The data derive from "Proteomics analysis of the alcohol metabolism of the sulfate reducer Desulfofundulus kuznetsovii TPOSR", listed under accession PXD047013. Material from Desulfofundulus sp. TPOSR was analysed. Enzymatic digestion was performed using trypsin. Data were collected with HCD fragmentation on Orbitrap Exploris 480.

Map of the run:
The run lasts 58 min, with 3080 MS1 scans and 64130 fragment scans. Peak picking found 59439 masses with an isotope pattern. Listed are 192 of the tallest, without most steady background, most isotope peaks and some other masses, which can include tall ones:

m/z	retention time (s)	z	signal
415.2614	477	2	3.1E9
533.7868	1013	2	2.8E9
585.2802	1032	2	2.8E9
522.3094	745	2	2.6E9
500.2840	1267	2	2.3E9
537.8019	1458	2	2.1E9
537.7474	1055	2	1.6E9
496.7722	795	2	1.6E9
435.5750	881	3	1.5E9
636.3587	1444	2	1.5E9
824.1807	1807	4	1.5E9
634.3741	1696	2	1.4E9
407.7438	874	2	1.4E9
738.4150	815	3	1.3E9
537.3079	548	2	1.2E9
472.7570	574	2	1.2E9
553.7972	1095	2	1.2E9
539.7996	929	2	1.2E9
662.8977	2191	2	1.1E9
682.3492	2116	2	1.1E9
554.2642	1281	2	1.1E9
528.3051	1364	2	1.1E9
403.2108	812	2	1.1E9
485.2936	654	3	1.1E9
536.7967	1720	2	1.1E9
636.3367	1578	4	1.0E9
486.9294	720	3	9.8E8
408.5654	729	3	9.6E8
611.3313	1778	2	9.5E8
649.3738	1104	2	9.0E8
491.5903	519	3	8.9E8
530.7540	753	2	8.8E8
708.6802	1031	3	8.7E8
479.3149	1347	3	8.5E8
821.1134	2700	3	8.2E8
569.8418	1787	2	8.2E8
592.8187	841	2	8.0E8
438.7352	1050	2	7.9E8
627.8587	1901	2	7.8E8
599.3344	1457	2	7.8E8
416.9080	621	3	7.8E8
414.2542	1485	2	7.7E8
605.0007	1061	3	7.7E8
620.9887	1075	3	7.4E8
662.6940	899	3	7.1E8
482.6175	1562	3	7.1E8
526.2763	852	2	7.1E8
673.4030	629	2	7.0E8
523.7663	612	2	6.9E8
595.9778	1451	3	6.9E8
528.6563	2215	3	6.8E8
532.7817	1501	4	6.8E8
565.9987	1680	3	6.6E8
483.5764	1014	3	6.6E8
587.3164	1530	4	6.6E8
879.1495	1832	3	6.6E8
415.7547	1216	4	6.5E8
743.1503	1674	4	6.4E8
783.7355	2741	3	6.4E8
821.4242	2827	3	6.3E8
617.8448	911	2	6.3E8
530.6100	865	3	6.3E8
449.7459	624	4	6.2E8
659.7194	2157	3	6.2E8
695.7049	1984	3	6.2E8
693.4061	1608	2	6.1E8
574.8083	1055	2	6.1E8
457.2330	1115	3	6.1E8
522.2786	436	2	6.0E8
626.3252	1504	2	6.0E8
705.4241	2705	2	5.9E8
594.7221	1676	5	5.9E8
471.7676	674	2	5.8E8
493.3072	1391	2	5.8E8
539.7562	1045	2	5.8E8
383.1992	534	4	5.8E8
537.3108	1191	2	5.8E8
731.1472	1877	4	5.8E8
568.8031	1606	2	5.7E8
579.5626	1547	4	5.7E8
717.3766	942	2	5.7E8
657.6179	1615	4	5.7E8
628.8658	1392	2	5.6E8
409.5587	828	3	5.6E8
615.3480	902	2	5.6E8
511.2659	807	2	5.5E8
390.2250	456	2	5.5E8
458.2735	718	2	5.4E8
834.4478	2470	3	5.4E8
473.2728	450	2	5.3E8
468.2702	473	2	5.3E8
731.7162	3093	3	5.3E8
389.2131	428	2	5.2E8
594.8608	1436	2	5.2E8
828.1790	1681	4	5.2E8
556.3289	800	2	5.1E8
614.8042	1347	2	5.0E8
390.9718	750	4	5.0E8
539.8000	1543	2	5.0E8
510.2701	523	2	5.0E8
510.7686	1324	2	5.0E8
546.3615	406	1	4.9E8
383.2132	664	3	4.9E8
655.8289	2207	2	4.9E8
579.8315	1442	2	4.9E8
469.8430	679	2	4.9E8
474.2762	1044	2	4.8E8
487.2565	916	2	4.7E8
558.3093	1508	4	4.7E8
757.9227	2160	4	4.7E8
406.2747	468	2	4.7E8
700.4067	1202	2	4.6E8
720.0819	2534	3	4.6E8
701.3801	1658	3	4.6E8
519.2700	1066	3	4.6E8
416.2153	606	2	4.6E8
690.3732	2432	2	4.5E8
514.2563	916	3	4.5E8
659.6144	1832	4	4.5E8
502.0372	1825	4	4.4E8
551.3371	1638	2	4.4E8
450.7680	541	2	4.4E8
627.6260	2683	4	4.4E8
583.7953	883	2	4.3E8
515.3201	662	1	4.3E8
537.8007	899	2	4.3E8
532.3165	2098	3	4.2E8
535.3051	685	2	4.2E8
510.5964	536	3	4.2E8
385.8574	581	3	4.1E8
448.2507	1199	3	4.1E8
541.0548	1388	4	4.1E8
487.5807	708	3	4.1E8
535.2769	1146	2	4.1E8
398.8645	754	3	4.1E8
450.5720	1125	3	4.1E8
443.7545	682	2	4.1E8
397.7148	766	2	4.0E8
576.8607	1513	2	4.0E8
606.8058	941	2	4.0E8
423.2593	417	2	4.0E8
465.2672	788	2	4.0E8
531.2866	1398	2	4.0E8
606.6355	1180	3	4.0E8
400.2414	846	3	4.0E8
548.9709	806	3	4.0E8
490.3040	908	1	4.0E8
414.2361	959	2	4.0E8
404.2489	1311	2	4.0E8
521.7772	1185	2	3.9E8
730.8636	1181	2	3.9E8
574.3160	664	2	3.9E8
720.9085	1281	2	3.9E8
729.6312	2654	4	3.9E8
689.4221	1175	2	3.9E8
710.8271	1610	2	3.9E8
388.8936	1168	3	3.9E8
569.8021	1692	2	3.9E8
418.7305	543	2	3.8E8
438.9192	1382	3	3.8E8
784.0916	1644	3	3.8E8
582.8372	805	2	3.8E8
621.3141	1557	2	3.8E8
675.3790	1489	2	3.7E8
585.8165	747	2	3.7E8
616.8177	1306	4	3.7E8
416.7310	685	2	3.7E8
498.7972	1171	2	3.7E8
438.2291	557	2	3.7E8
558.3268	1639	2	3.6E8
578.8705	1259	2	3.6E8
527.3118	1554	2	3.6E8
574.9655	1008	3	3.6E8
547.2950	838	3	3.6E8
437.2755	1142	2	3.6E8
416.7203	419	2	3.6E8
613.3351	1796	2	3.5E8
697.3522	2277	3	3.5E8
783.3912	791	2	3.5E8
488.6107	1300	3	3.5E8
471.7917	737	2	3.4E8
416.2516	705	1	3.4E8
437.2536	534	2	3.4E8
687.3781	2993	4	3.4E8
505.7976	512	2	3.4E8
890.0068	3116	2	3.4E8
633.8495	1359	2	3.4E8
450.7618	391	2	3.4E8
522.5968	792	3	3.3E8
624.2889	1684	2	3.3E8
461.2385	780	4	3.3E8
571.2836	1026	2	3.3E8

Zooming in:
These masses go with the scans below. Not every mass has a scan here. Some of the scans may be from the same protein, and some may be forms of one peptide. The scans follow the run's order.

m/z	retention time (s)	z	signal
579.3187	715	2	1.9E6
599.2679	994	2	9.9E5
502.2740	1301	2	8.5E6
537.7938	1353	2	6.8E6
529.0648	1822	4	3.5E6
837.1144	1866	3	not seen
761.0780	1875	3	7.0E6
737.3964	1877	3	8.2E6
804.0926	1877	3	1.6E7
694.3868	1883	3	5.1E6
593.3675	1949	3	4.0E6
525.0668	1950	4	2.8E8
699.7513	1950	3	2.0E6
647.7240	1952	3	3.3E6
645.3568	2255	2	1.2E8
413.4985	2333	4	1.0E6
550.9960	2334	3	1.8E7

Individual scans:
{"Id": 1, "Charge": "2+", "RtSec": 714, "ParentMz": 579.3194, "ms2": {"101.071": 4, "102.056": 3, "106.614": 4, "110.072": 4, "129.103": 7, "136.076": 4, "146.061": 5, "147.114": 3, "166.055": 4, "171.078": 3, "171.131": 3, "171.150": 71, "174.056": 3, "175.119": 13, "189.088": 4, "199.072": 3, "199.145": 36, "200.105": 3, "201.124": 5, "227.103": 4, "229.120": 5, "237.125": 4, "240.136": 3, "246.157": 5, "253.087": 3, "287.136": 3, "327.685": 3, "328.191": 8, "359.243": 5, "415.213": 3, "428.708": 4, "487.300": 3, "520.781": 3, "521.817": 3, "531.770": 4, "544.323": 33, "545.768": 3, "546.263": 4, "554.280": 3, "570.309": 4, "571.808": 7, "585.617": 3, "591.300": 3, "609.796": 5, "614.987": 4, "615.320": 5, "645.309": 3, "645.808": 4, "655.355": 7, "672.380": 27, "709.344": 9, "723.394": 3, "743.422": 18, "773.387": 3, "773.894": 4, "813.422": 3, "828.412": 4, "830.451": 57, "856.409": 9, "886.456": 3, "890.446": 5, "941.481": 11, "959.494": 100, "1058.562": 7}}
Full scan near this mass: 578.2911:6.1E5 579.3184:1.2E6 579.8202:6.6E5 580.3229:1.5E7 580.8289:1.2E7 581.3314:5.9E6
Fragment ions: 175.119 [y1], 246.157 [y2], 359.243 [y3], 487.300 [y4], 544.323 [y5], 672.380 [y6], 743.422 [y7], 830.451 [y8], 959.494 [y9], 1058.562 [y10], 199.145 [b2], 328.191 [b3], 655.355 [y6-NH3], 813.422 [y8-NH3], 941.481 [y9-H2O], 520.781 [y10-H2O 2+], 171.150 [a2], 570.309 [parent-H2O 2+], 200.105 [int. AQ], 201.124 [int. VE-CO], 229.120 [int. VE], 287.136 [int. SAQ], 101.071 [imm Q], 102.056 [imm E]
Hits: {"VVESAQGQLAR": "99%"}

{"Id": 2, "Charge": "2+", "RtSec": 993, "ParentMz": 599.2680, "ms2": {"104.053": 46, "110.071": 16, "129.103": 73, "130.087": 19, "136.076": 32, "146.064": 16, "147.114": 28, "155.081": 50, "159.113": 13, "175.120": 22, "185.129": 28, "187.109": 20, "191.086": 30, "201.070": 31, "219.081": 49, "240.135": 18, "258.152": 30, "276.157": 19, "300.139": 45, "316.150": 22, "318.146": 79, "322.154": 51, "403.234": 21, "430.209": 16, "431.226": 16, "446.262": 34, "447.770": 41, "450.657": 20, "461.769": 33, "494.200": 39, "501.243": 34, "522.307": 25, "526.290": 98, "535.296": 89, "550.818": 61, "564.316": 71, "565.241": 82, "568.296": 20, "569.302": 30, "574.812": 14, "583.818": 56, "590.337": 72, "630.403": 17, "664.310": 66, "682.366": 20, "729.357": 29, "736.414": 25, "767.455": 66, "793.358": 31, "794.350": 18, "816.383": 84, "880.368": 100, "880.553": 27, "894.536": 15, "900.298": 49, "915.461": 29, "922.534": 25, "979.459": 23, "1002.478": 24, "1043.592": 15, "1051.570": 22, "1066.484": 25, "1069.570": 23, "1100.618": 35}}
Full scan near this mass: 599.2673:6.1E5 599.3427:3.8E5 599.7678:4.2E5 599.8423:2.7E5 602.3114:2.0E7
Fragment ions: 175.120 [y1], 322.154 [y2], 494.200 [y4], 565.241 [y5], 664.310 [y6], 793.358 [y7], 880.368 [y8], 979.459 [y9], 1066.484 [y10], 219.081 [b2], 318.146 [b3], 430.209 [y4-CH4SO], 501.243 [y5-CH4SO], 729.357 [y7-CH4SO], 816.383 [y8-CH4SO], 915.461 [y9-CH4SO], 201.070 [b2-H2O], 300.139 [b3-H2O], 191.086 [a2], 316.150 [int. VSE], 104.053 [imm M]
Hits: {"MSVSEVAGDM(+15.99)R": "99%"}

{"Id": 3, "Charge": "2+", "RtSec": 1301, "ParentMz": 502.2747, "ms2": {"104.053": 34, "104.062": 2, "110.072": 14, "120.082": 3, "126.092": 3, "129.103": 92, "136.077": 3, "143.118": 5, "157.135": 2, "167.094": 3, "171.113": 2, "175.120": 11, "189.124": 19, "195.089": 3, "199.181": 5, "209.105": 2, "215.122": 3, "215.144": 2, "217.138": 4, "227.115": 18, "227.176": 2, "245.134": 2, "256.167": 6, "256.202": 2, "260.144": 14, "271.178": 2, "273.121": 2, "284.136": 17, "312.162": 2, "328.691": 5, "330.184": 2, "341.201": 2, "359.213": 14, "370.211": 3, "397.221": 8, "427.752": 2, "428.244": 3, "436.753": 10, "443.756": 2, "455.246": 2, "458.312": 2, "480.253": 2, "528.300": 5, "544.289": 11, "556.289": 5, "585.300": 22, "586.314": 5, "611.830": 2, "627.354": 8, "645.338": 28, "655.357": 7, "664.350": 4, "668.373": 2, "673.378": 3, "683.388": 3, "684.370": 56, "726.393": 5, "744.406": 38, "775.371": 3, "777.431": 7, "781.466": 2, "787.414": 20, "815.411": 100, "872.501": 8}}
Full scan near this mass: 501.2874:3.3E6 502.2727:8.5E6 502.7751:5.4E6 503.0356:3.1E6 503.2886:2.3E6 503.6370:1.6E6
Fragment ions: 227.115 [y2], 284.136 [y3], 397.221 [y4], 544.289 [y5], 645.338 [y6], 744.406 [y7], 872.501 [y8], 436.753 [y8 2+], 260.144 [b2], 359.213 [b3], 777.431 [b7], 209.105 [y2-H2O], 726.393 [y7-H2O], 427.752 [y8-H2O 2+], 428.244 [y8-NH3 2+], 341.201 [b3-H2O], 104.053 [imm M], 110.072 [imm H], 120.082 [imm F]
Hits: {"MKVTFLGHA": "99%"}

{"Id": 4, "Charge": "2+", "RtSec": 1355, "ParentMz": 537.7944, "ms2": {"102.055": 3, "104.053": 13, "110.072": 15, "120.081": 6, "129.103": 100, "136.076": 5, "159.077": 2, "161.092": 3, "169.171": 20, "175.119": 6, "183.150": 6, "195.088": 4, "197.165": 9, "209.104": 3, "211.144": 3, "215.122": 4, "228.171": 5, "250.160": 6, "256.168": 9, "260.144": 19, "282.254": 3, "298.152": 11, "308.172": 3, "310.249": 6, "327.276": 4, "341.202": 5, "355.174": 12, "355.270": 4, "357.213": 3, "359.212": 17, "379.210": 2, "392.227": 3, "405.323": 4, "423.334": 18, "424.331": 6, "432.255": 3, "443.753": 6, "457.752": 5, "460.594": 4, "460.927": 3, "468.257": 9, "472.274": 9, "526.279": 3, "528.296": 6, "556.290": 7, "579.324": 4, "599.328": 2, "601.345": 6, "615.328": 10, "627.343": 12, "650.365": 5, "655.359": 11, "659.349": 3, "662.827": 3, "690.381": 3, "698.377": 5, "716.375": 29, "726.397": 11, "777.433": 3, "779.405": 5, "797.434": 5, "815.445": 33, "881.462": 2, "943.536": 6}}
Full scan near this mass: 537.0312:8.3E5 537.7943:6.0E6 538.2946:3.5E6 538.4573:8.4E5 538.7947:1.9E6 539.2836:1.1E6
Against scan 3, this peptide measures about 71.04 Da heavier. The peaks in common include scan 3's b2, b3 and b7. Shifted by that mass: that scan's y2 to 298.152 (y3 here), y3 to 355.174 (y4 here), y4 to 468.257 (y5 here), y5 to 615.328 (y6 here), y6 to 716.375 (y7 here).
Fragment ions: 161.092 [y2], 298.152 [y3], 355.174 [y4], 468.257 [y5], 615.328 [y6], 716.375 [y7], 815.445 [y8], 943.536 [y9], 472.274 [y9 2+], 260.144 [b2], 359.212 [b3], 777.433 [b7], 457.752 [b8 2+], 797.434 [y8-H2O], 341.202 [b3-H2O], 308.172 [int. LGH], 379.210 [int. LGHA], 104.053 [imm M], 110.072 [imm H], 120.081 [imm F]
Hits: {"MKVTFLGHAA": "99%"}

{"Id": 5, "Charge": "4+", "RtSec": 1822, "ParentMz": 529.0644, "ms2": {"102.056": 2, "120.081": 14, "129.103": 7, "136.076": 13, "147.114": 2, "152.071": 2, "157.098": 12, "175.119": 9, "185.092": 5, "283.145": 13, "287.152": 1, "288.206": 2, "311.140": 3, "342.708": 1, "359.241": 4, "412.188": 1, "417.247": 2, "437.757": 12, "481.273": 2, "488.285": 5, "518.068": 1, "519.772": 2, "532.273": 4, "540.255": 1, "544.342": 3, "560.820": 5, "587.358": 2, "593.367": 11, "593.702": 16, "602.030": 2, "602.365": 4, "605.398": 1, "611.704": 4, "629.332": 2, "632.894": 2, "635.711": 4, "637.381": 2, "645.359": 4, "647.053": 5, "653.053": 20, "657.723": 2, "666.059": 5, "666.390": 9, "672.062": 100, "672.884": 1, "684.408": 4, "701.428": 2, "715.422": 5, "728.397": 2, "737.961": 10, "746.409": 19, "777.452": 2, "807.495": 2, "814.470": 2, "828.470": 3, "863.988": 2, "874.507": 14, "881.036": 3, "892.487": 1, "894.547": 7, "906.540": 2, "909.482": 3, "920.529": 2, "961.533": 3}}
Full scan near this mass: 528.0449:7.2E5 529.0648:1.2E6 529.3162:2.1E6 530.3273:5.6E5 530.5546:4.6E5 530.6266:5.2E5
Fragment ions: no ion series assigned
Hits: not identified

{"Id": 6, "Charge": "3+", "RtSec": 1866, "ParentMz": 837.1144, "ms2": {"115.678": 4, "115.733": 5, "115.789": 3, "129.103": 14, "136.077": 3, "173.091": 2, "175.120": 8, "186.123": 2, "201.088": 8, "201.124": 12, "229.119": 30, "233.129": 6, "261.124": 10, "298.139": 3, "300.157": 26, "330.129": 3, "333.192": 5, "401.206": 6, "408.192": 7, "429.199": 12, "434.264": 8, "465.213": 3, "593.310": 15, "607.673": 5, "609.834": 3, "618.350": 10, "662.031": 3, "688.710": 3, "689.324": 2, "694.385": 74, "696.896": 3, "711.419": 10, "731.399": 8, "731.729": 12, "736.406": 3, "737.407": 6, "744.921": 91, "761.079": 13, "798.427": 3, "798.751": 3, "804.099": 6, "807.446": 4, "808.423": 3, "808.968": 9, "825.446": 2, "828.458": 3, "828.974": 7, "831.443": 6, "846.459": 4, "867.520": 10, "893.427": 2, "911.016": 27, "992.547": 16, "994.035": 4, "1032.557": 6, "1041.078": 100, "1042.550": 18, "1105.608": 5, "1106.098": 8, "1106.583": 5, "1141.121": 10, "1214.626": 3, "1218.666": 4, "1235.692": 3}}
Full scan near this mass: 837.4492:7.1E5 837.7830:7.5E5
Fragment ions: 175.120 [y1], 711.419 [y6], 867.520 [y7], 434.264 [y7 2+], 1235.692 [y11], 618.350 [y11 2+], 744.921 [y14 2+], 808.968 [y15 2+], 911.016 [y17 2+], 992.547 [y18 2+], 1041.078 [y19 2+], 1141.121 [y21 2+], 761.079 [y21 3+], 229.119 [b2], 300.157 [b3], 429.199 [b4], 689.324 [b6], 694.385 [y6-NH3], 1218.666 [y11-NH3], 609.834 [y11-NH3 2+], 736.406 [y14-NH3 2+], 828.974 [y16-NH3 2+], 1032.557 [y19-NH3 2+], 201.124 [a2], 401.206 [a4], 831.443 [parent-NH3 3+], 173.091 [int. EA-CO], 186.123 [int. GK], 201.088 [int. EA], 233.129 [int. PY-CO], 261.124 [int. PY], 298.139 [int. AEP], 330.129 [int. EAE], 333.192 [int. FGK], 408.192 [int. PYF], 465.213 [int. PYFG], 593.310 [int. PYFGK], 136.077 [imm Y]
Hits: {"VEAEPYFGKPGVPGVDRPPTQLR": "99%"}

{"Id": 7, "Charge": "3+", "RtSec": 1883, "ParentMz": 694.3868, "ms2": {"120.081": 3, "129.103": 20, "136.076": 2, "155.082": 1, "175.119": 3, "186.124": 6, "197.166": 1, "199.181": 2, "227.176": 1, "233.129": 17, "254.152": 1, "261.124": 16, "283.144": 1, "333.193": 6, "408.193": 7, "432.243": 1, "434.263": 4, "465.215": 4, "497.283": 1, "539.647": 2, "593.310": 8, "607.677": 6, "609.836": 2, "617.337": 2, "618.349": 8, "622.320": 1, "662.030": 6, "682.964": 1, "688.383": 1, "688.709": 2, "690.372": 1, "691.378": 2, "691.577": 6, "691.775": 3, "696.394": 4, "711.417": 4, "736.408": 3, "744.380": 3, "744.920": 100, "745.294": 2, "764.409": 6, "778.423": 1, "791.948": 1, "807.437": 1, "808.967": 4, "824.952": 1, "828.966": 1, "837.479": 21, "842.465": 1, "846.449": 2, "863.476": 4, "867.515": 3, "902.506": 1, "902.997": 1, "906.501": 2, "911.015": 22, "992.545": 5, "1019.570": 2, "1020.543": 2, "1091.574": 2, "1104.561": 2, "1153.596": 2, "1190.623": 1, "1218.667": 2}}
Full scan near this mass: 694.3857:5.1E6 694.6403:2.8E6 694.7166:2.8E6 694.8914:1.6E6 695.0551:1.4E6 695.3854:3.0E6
Relative to scan 6, this peptide measures about 428.18 Da lighter. Recurring here: scan 6's y6, y7, y7 2+, y11 2+, y14 2+, y15 2+, y17 2+ and y18 2+.
Fragment ions: 175.119 [y1], 711.417 [y6], 867.515 [y7], 434.263 [y7 2+], 618.349 [y11 2+], 696.394 [y13 2+], 744.920 [y14 2+], 808.967 [y15 2+], 837.479 [y16 2+], 911.015 [y17 2+], 607.677 [y17 3+], 992.545 [y18 2+], 662.030 [y18 3+], 261.124 [b2], 408.193 [b3], 465.215 [b4], 593.310 [b5], 846.449 [b8], 1218.667 [y11-NH3], 609.836 [y11-NH3 2+], 736.408 [y14-NH3 2+], 828.966 [y16-NH3 2+], 902.506 [y17-NH3 2+], 233.129 [a2], 688.383 [parent-H2O 3+], 688.709 [parent-NH3 3+], 155.082 [int. PG], 186.124 [int. GK], 254.152 [int. PGV], 333.193 [int. FGK], 120.081 [imm F], 136.076 [imm Y]
Hits: {"PYFGKPGVPGVDRPPTQLR": "99%"}

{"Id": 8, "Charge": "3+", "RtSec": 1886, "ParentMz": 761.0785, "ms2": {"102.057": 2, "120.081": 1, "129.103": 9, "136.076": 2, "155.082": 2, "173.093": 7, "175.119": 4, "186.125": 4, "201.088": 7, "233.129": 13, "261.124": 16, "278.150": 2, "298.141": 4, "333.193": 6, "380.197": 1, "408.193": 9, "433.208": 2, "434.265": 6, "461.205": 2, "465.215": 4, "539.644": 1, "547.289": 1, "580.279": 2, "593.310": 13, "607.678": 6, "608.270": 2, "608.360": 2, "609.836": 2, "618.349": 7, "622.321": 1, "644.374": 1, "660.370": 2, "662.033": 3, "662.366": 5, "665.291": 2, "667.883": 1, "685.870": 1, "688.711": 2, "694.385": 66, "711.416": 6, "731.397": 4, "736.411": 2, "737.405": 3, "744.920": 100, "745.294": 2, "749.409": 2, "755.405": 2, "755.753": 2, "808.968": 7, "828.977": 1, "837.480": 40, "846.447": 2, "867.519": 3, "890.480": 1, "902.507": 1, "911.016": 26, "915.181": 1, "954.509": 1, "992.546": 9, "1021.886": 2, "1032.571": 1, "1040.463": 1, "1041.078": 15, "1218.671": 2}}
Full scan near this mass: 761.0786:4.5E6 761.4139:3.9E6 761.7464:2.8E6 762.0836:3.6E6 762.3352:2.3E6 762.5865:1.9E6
Against scan 7, this peptide measures about 200.08 Da heavier. The peaks in common include that scan's y7 2+, y11 2+, y14 2+, y15 2+, y16 2+, y17 2+, y18 2+ and y18 3+. Shifted by that mass: that scan's b2 to 461.205 (b4 here), b3 to 608.270 (b5 here), b4 to 665.291 (b6 here).
Fragment ions: 175.119 [y1], 711.416 [y6], 867.519 [y7], 434.265 [y7 2+], 618.349 [y11 2+], 667.883 [y12 2+], 744.920 [y14 2+], 808.968 [y15 2+], 837.480 [y16 2+], 911.016 [y17 2+], 992.546 [y18 2+], 662.033 [y18 3+], 1041.078 [y19 2+], 201.088 [b2], 298.141 [b3], 461.205 [b4], 608.270 [b5], 665.291 [b6], 694.385 [y6-NH3], 1218.671 [y11-NH3], 609.836 [y11-NH3 2+], 736.411 [y14-NH3 2+], 902.507 [y17-NH3 2+], 173.093 [a2], 433.208 [a4], 580.279 [a5], 755.405 [parent-NH3 3+], 155.082 [int. PG], 186.125 [int. GK], 233.129 [int. PY-CO], 261.124 [int. PY], 333.193 [int. FGK], 408.193 [int. PYF], 465.215 [int. PYFG], 593.310 [int. PYFGK], 102.057 [imm E], 120.081 [imm F], 136.076 [imm Y], 662.366 [y18 3+ isotope]
Hits: {"AEPYFGKPGVPGVDRPPTQLR": "99%"}

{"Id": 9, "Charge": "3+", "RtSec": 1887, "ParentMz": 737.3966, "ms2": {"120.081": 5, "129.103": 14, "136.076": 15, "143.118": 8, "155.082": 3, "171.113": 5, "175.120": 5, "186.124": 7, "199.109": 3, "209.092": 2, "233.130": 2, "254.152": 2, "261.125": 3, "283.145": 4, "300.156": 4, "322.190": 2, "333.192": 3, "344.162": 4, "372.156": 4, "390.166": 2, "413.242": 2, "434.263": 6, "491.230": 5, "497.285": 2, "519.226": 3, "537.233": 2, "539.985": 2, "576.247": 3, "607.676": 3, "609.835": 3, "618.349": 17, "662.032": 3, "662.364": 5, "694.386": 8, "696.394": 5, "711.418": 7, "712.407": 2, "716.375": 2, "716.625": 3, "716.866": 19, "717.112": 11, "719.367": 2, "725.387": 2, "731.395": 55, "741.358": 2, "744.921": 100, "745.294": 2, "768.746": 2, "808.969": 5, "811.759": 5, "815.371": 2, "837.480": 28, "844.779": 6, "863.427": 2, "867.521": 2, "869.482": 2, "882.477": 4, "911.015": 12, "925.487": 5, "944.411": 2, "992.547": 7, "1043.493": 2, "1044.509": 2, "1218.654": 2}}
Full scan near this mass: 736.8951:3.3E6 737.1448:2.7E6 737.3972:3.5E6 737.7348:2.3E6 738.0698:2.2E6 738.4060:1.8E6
Against scan 8, this peptide measures about 71.05 Da lighter. Recurring here: scan 8's y7 2+, y11 2+, y14 2+, y15 2+, y16 2+, y17 2+, y18 2+ and y18 3+. Shifted by that mass: that scan's b4 to 390.166 (b3 here), b5 to 537.233 (b4 here).
Fragment ions: 175.120 [y1], 711.418 [y6], 867.521 [y7], 434.263 [y7 2+], 618.349 [y11 2+], 696.394 [y13 2+], 744.921 [y14 2+], 808.969 [y15 2+], 837.480 [y16 2+], 911.015 [y17 2+], 607.676 [y17 3+], 992.547 [y18 2+], 662.032 [y18 3+], 390.166 [b3], 537.233 [b4], 694.386 [y6-NH3], 1218.654 [y11-NH3], 609.835 [y11-NH3 2+], 209.092 [b2-H2O], 372.156 [b3-H2O], 519.226 [b4-H2O], 576.247 [b5-H2O], 199.109 [a2], 731.395 [parent-H2O 3+], 155.082 [int. PG], 186.124 [int. GK], 233.130 [int. PY-CO], 254.152 [int. PGV], 261.125 [int. PY], 333.192 [int. FGK], 120.081 [imm F], 136.076 [imm Y], 662.364 [y18 3+ isotope]
Hits: {"EPYFGKPGVPGVDRPPTQLR": "99%"}

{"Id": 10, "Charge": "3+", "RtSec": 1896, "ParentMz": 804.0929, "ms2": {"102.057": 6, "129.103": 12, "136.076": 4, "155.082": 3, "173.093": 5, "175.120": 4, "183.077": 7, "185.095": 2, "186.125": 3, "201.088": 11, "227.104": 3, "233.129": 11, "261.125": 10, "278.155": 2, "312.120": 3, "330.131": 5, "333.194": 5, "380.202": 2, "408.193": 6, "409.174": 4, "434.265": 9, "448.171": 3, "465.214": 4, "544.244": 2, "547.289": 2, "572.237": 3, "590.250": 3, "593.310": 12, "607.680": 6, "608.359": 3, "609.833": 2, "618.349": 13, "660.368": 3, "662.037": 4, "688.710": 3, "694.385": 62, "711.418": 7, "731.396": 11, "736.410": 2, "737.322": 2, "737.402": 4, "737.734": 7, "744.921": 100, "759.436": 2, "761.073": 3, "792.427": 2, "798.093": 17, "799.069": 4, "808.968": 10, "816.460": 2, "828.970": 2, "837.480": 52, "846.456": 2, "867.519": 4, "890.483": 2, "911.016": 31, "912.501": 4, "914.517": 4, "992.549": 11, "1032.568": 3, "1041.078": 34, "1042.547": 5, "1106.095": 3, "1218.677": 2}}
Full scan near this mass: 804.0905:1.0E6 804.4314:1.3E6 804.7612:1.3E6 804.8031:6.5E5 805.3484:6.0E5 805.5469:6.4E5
Compared with scan 6, this peptide measures about 99.06 Da lighter. The peaks in common include that scan's y7 2+, y11 2+, y14 2+, y15 2+, y17 2+, y18 2+, y19 2+ and y21 3+. Moved by the same mass: scan 6's b3 to 201.088 (b2 here), b4 to 330.131 (b3 here), b6 to 590.250 (b5 here).
Fragment ions: 175.120 [y1], 711.418 [y6], 867.519 [y7], 434.265 [y7 2+], 618.349 [y11 2+], 744.921 [y14 2+], 808.968 [y15 2+], 837.480 [y16 2+], 911.016 [y17 2+], 992.549 [y18 2+], 1041.078 [y19 2+], 737.402 [y20 3+], 761.073 [y21 3+], 201.088 [b2], 330.131 [b3], 590.250 [b5], 737.322 [b6], 694.385 [y6-NH3], 609.833 [y11-NH3 2+], 736.410 [y14-NH3 2+], 828.970 [y16-NH3 2+], 1032.568 [y19-NH3 2+], 183.077 [b2-H2O], 312.120 [b3-H2O], 409.174 [b4-H2O], 572.237 [b5-H2O], 173.093 [a2], 798.093 [parent-H2O 3+], 155.082 [int. PG], 186.125 [int. GK], 227.104 [int. EP], 233.129 [int. PY-CO], 261.125 [int. PY], 333.194 [int. FGK], 408.193 [int. PYF], 465.214 [int. PYFG], 593.310 [int. PYFGK], 102.057 [imm E], 136.076 [imm Y], 737.734 [y20 3+ isotope]
Hits: {"EAEPYFGKPGVPGVDRPPTQLR": "99%"}

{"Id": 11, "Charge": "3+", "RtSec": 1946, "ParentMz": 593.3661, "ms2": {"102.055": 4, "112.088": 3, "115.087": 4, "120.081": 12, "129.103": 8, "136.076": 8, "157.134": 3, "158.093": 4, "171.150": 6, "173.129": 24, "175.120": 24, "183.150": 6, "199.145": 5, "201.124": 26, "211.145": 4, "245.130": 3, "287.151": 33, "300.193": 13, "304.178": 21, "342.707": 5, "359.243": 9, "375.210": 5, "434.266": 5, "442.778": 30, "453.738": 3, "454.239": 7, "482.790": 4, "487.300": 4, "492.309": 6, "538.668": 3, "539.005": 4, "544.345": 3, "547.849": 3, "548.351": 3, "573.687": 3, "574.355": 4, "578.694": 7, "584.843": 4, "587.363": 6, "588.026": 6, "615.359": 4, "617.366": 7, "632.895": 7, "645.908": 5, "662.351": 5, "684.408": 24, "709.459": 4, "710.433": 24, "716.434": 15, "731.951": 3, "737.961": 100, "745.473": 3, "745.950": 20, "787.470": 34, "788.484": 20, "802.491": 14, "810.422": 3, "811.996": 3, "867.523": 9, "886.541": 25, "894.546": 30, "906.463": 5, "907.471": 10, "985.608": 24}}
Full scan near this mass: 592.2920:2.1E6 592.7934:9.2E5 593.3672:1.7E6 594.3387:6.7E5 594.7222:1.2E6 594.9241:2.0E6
Fragment ions: 175.120 [y1], 359.243 [y3], 684.408 [y6], 342.707 [y6 2+], 894.546 [y8], 632.895 [y11 2+], 737.961 [y13 2+], 492.309 [y13 3+], 544.345 [y14 3+], 304.178 [b2], 615.359 [b5], 442.778 [b7 2+], 547.849 [b9 2+], 645.908 [b11 2+], 710.433 [b12 2+], 745.950 [b13 2+], 802.491 [b14 2+], 158.093 [y1-NH3], 287.151 [b2-NH3], 867.523 [b7-NH3], 434.266 [b7-NH3 2+], 482.790 [b8-NH3 2+], 183.150 [int. PI-CO], 211.145 [int. PI], 102.055 [imm E], 112.088 [imm R-NH3], 120.081 [imm F], 548.351 [b9 2+ isotope]
Hits: {"FRPITLRPLPVEAIR": "99%"}

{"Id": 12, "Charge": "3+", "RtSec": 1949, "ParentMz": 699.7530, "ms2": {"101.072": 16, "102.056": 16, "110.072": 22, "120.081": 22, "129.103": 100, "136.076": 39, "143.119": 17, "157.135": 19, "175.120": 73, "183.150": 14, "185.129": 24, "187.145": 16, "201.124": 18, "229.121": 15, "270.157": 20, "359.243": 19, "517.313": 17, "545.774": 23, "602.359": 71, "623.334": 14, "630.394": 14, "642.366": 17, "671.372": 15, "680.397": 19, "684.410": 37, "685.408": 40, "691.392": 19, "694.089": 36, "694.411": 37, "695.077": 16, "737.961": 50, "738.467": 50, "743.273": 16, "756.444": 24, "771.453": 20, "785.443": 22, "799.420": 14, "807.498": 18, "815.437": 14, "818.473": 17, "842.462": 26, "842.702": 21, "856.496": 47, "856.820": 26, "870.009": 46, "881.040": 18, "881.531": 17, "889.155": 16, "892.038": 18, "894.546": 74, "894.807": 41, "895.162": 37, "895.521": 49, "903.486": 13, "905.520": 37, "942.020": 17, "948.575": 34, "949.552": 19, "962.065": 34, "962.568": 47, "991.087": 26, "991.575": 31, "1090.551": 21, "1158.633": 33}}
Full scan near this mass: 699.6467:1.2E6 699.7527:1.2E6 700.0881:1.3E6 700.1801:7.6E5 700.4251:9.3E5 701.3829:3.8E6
Relative to scan 11, the neutral mass is about 319.16 Da heavier. The two peak together, so the shorter may have broken off the longer in the ion source. Recurring here: scan 11's y1, y3, y6, y8 and y13 2+. Moved by the same mass, divided by the ion's charge: scan 11's b2 to 623.334 (b5 here), b7 2+ to 602.359 (b10 2+ here), b12 2+ to 870.009 (b15 2+ here), b13 2+ to 905.520 (b16 2+ here), b14 2+ to 962.065 (b17 2+ here).
Fragment ions: 175.120 [y1], 359.243 [y3], 684.410 [y6], 894.546 [y8], 737.961 [y13 2+], 623.334 [b5], 602.359 [b10 2+], 870.009 [b15 2+], 905.520 [b16 2+], 962.065 [b17 2+], 517.313 [y9-NH3 2+], 807.498 [y14-NH3 2+], 881.040 [y15-NH3 2+], 962.568 [y16-NH3 2+], 991.087 [y17-NH3 2+], 642.366 [b11-NH3 2+], 129.103 [a2], 157.135 [int. AI-CO], 185.129 [int. AI], 201.124 [int. VE-CO], 229.121 [int. VE], 102.056 [imm E], 120.081 [imm F], 136.076 [imm Y], 738.467 [y13 2+ isotope]
Hits: {"VGYFRPITLRPLPVEAIR": "90%"}

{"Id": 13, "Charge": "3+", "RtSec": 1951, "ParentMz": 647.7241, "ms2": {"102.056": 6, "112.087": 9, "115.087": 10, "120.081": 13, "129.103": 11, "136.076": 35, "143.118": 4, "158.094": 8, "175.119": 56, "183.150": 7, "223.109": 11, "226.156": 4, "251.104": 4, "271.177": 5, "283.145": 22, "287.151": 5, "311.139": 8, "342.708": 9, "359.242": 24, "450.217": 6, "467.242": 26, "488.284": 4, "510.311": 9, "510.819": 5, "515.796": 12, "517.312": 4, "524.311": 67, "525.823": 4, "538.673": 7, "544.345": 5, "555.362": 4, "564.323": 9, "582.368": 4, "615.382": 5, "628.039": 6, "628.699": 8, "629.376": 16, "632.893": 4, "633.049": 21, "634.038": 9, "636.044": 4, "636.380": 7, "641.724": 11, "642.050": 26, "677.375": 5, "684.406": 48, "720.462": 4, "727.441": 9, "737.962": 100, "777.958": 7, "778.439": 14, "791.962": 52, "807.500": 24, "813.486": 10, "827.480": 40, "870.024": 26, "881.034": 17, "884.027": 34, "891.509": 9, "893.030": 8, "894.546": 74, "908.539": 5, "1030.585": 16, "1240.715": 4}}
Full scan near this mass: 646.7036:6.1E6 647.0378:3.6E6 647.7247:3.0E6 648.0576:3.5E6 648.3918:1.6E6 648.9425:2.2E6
Relative to scan 12, the neutral mass is about 156.09 Da lighter. The two peak together, so the shorter may have broken off the longer in the ion source. Shared peaks include that scan's y1, y3, y6, y8 and y13 2+. Moved by the same mass, divided by the ion's charge: scan 12's b5 to 467.242 (b3 here), b10 2+ to 524.311 (b8 2+ here), b15 2+ to 791.962 (b13 2+ here), b16 2+ to 827.480 (b14 2+ here), b17 2+ to 884.027 (b15 2+ here).
Fragment ions: 175.119 [y1], 359.242 [y3], 488.284 [y4], 684.406 [y6], 342.708 [y6 2+], 894.546 [y8], 525.823 [y9 2+], 582.368 [y10 2+], 632.893 [y11 2+], 737.962 [y13 2+], 544.345 [y14 3+], 311.139 [b2], 467.242 [b3], 677.375 [b5], 891.509 [b7], 524.311 [b8 2+], 629.376 [b10 2+], 727.441 [b12 2+], 791.962 [b13 2+], 827.480 [b14 2+], 884.027 [b15 2+], 158.094 [y1-NH3], 271.177 [y2-NH3], 517.312 [y9-NH3 2+], 807.500 [y14-NH3 2+], 881.034 [y15-NH3 2+], 450.217 [b3-NH3], 1030.585 [b8-NH3], 515.796 [b8-NH3 2+], 564.323 [b9-NH3 2+], 1240.715 [b10-NH3], 283.145 [a2], 641.724 [parent-H2O 3+], 642.050 [parent-NH3 3+], 102.056 [imm E], 112.087 [imm R-NH3], 120.081 [imm F], 136.076 [imm Y]
Hits: {"YFRPITLRPLPVEAIR": "99%"}

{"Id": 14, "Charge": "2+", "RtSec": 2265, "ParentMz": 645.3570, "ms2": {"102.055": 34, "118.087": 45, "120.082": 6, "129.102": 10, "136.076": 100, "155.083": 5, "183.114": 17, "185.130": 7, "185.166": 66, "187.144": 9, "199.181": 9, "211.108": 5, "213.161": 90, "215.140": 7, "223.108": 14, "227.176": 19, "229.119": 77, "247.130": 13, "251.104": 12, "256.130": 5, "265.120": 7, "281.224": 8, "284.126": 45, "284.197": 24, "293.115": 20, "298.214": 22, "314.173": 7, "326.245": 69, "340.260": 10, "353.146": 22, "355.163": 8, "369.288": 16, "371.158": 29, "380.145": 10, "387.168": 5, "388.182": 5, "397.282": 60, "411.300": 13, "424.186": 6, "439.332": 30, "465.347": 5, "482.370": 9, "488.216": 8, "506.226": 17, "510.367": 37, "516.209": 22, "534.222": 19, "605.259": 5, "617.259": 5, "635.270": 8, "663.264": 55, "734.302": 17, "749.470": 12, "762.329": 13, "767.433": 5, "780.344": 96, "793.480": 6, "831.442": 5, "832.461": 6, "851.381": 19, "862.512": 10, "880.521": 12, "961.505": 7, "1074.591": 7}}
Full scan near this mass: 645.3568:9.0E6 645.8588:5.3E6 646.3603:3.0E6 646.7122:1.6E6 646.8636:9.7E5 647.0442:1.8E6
Fragment ions: 118.087 [y1], 247.130 [y2], 780.344 [y7], 851.381 [y8], 213.161 [b2], 326.245 [b3], 439.332 [b4], 510.367 [b5], 793.480 [b8], 880.521 [b9], 229.119 [y2-H2O], 762.329 [y7-H2O], 862.512 [b9-H2O], 185.166 [a2], 482.370 [a5], 155.083 [int. PG], 185.130 [int. LA], 199.181 [int. II-CO], 223.108 [int. SY-CO], 227.176 [int. II], 251.104 [int. SY], 265.120 [int. YE-CO], 284.126 [int. PGE], 293.115 [int. YE], 298.214 [int. ILA], 340.260 [int. IIL], 355.163 [int. APGE], 371.158 [int. PGES], 380.145 [int. ESY], 411.300 [int. IILA], 534.222 [int. PGESY], 663.264 [int. PGESYE], 102.055 [imm E], 136.076 [imm Y]
Hits: {"VIILAPGESYEV": "99%"}

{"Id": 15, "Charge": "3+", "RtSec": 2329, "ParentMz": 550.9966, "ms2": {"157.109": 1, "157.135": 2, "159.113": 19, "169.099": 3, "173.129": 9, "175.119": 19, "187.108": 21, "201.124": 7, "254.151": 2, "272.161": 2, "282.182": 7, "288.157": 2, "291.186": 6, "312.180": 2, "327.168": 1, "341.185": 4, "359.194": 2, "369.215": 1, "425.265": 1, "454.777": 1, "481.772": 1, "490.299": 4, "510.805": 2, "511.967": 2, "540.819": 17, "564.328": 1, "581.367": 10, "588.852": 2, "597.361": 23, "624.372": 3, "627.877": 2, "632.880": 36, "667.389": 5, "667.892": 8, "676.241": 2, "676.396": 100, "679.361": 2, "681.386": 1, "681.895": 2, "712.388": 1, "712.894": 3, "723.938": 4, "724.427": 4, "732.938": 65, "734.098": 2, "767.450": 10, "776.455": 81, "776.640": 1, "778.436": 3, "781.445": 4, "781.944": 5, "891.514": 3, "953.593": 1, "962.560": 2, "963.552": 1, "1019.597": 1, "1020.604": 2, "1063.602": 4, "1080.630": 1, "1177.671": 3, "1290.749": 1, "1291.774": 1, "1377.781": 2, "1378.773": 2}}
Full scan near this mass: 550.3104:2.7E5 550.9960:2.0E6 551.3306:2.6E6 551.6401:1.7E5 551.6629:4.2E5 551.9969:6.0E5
Fragment ions: 175.119 [y1], 312.180 [y2], 425.265 [y3], 581.367 [y4], 291.186 [y4 2+], 454.777 [y7 2+], 490.299 [y8 2+], 1080.630 [y9], 540.819 [y9 2+], 597.361 [y10 2+], 632.880 [y11 2+], 676.396 [y12 2+], 732.938 [y13 2+], 776.455 [y14 2+], 187.108 [b2], 157.109 [y1-H2O], 679.361 [y5-NH3], 778.436 [y6-NH3], 891.514 [y7-NH3], 962.560 [y8-NH3], 1063.602 [y9-NH3], 588.852 [y10-NH3 2+], 624.372 [y11-NH3 2+], 667.389 [y12-H2O 2+], 723.938 [y13-H2O 2+], 724.427 [y13-NH3 2+], 767.450 [y14-H2O 2+], 169.099 [b2-H2O], 282.182 [b3-H2O], 369.215 [b4-H2O], 159.113 [a2], 173.129 [int. SL-CO], 201.124 [int. SL], 254.151 [int. LSA-H2O], 272.161 [int. LSA], 288.157 [int. SLS], 359.194 [int. SLSA]
Hits: {"VSLSAITALVDRLHR": "99%"}

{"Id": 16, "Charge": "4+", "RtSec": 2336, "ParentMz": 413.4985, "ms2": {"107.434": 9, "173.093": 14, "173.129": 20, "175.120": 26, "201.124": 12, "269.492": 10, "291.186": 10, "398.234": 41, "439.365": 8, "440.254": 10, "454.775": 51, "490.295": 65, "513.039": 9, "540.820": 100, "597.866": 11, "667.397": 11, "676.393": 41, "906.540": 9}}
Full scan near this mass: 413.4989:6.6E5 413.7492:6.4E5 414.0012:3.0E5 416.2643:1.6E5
The same neutral mass as scan 15, in a different charge state and at about the same time. Recurring here: that scan's y1, y4 2+, y7 2+, y8 2+, y9 2+ and y12 2+.
Fragment ions: 175.120 [y1], 291.186 [y4 2+], 398.234 [y6 2+], 454.775 [y7 2+], 490.295 [y8 2+], 540.820 [y9 2+], 676.393 [y12 2+], 667.397 [y12-H2O 2+], 440.254 [b5-H2O], 173.093 [int. TA], 173.129 [int. SL-CO], 201.124 [int. SL]
Hits: {"VSLSAITALVDRLHR": "99%"}

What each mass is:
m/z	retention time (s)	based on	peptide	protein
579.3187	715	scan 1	VVESAQGQLAR	2-oxoglutarate ferredoxin oxidoreductase subunit alpha (A0A1M6HUB1)
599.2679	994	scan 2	MSVSEVAGDM(+15.99)R	DNA-binding transcriptional regulator, MarR family (A0A1M6I0H4)
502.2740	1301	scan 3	MKVTFLGHA	UPF0173 metal-dependent hydrolase SAMN02745219_00930 (A0A1M6DIU6)
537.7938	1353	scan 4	MKVTFLGHAA	UPF0173 metal-dependent hydrolase SAMN02745219_00930 (A0A1M6DIU6)
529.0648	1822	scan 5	unknown	-
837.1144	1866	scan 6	VEAEPYFGKPGVPGVDRPPTQLR	2-oxoglutarate ferredoxin oxidoreductase subunit alpha (A0A1M6HUB1)
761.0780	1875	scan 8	AEPYFGKPGVPGVDRPPTQLR	2-oxoglutarate ferredoxin oxidoreductase subunit alpha (A0A1M6HUB1)
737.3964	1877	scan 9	EPYFGKPGVPGVDRPPTQLR	2-oxoglutarate ferredoxin oxidoreductase subunit alpha (A0A1M6HUB1)
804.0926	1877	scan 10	EAEPYFGKPGVPGVDRPPTQLR	2-oxoglutarate ferredoxin oxidoreductase subunit alpha (A0A1M6HUB1)
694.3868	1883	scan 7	PYFGKPGVPGVDRPPTQLR	2-oxoglutarate ferredoxin oxidoreductase subunit alpha (A0A1M6HUB1)
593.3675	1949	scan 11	FRPITLRPLPVEAIR	2-oxoglutarate ferredoxin oxidoreductase subunit alpha (A0A1M6HUB1)
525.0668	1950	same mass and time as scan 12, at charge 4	VGYFRPITLRPLPVEAIR	2-oxoglutarate ferredoxin oxidoreductase subunit alpha (A0A1M6HUB1)
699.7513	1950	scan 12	VGYFRPITLRPLPVEAIR	2-oxoglutarate ferredoxin oxidoreductase subunit alpha (A0A1M6HUB1)
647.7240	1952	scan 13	YFRPITLRPLPVEAIR	2-oxoglutarate ferredoxin oxidoreductase subunit alpha (A0A1M6HUB1)
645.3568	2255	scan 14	VIILAPGESYEV	UPF0173 metal-dependent hydrolase SAMN02745219_00930 (A0A1M6DIU6)
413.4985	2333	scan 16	VSLSAITALVDRLHR	DNA-binding transcriptional regulator, MarR family (A0A1M6I0H4)
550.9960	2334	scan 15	VSLSAITALVDRLHR	DNA-binding transcriptional regulator, MarR family (A0A1M6I0H4)

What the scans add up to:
- Scans 1, 6, 7, 8, 9, 10, 11, 12 and 13: 9 peptides of 2-oxoglutarate ferredoxin oxidoreductase subunit alpha (SAMN02745219_02100, A0A1M6HUB1, Desulfofundulus thermosubterraneus). These scans cover residues 199-221, 287-304 and 315-325 of its 362 residues.
- Scans 2, 15 and 16: 2 peptides of DNA-binding transcriptional regulator, MarR family (SAMN02745219_02163, A0A1M6I0H4, Desulfofundulus thermosubterraneus). These scans cover residues 48-73 of its 171 residues.
- Scans 3, 4 and 14: 3 peptides of UPF0173 metal-dependent hydrolase SAMN02745219_00930 (SAMN02745219_00930, A0A1M6DIU6, Desulfofundulus thermosubterraneus). These scans cover residues 1-10 and 216-227 of its 227 residues.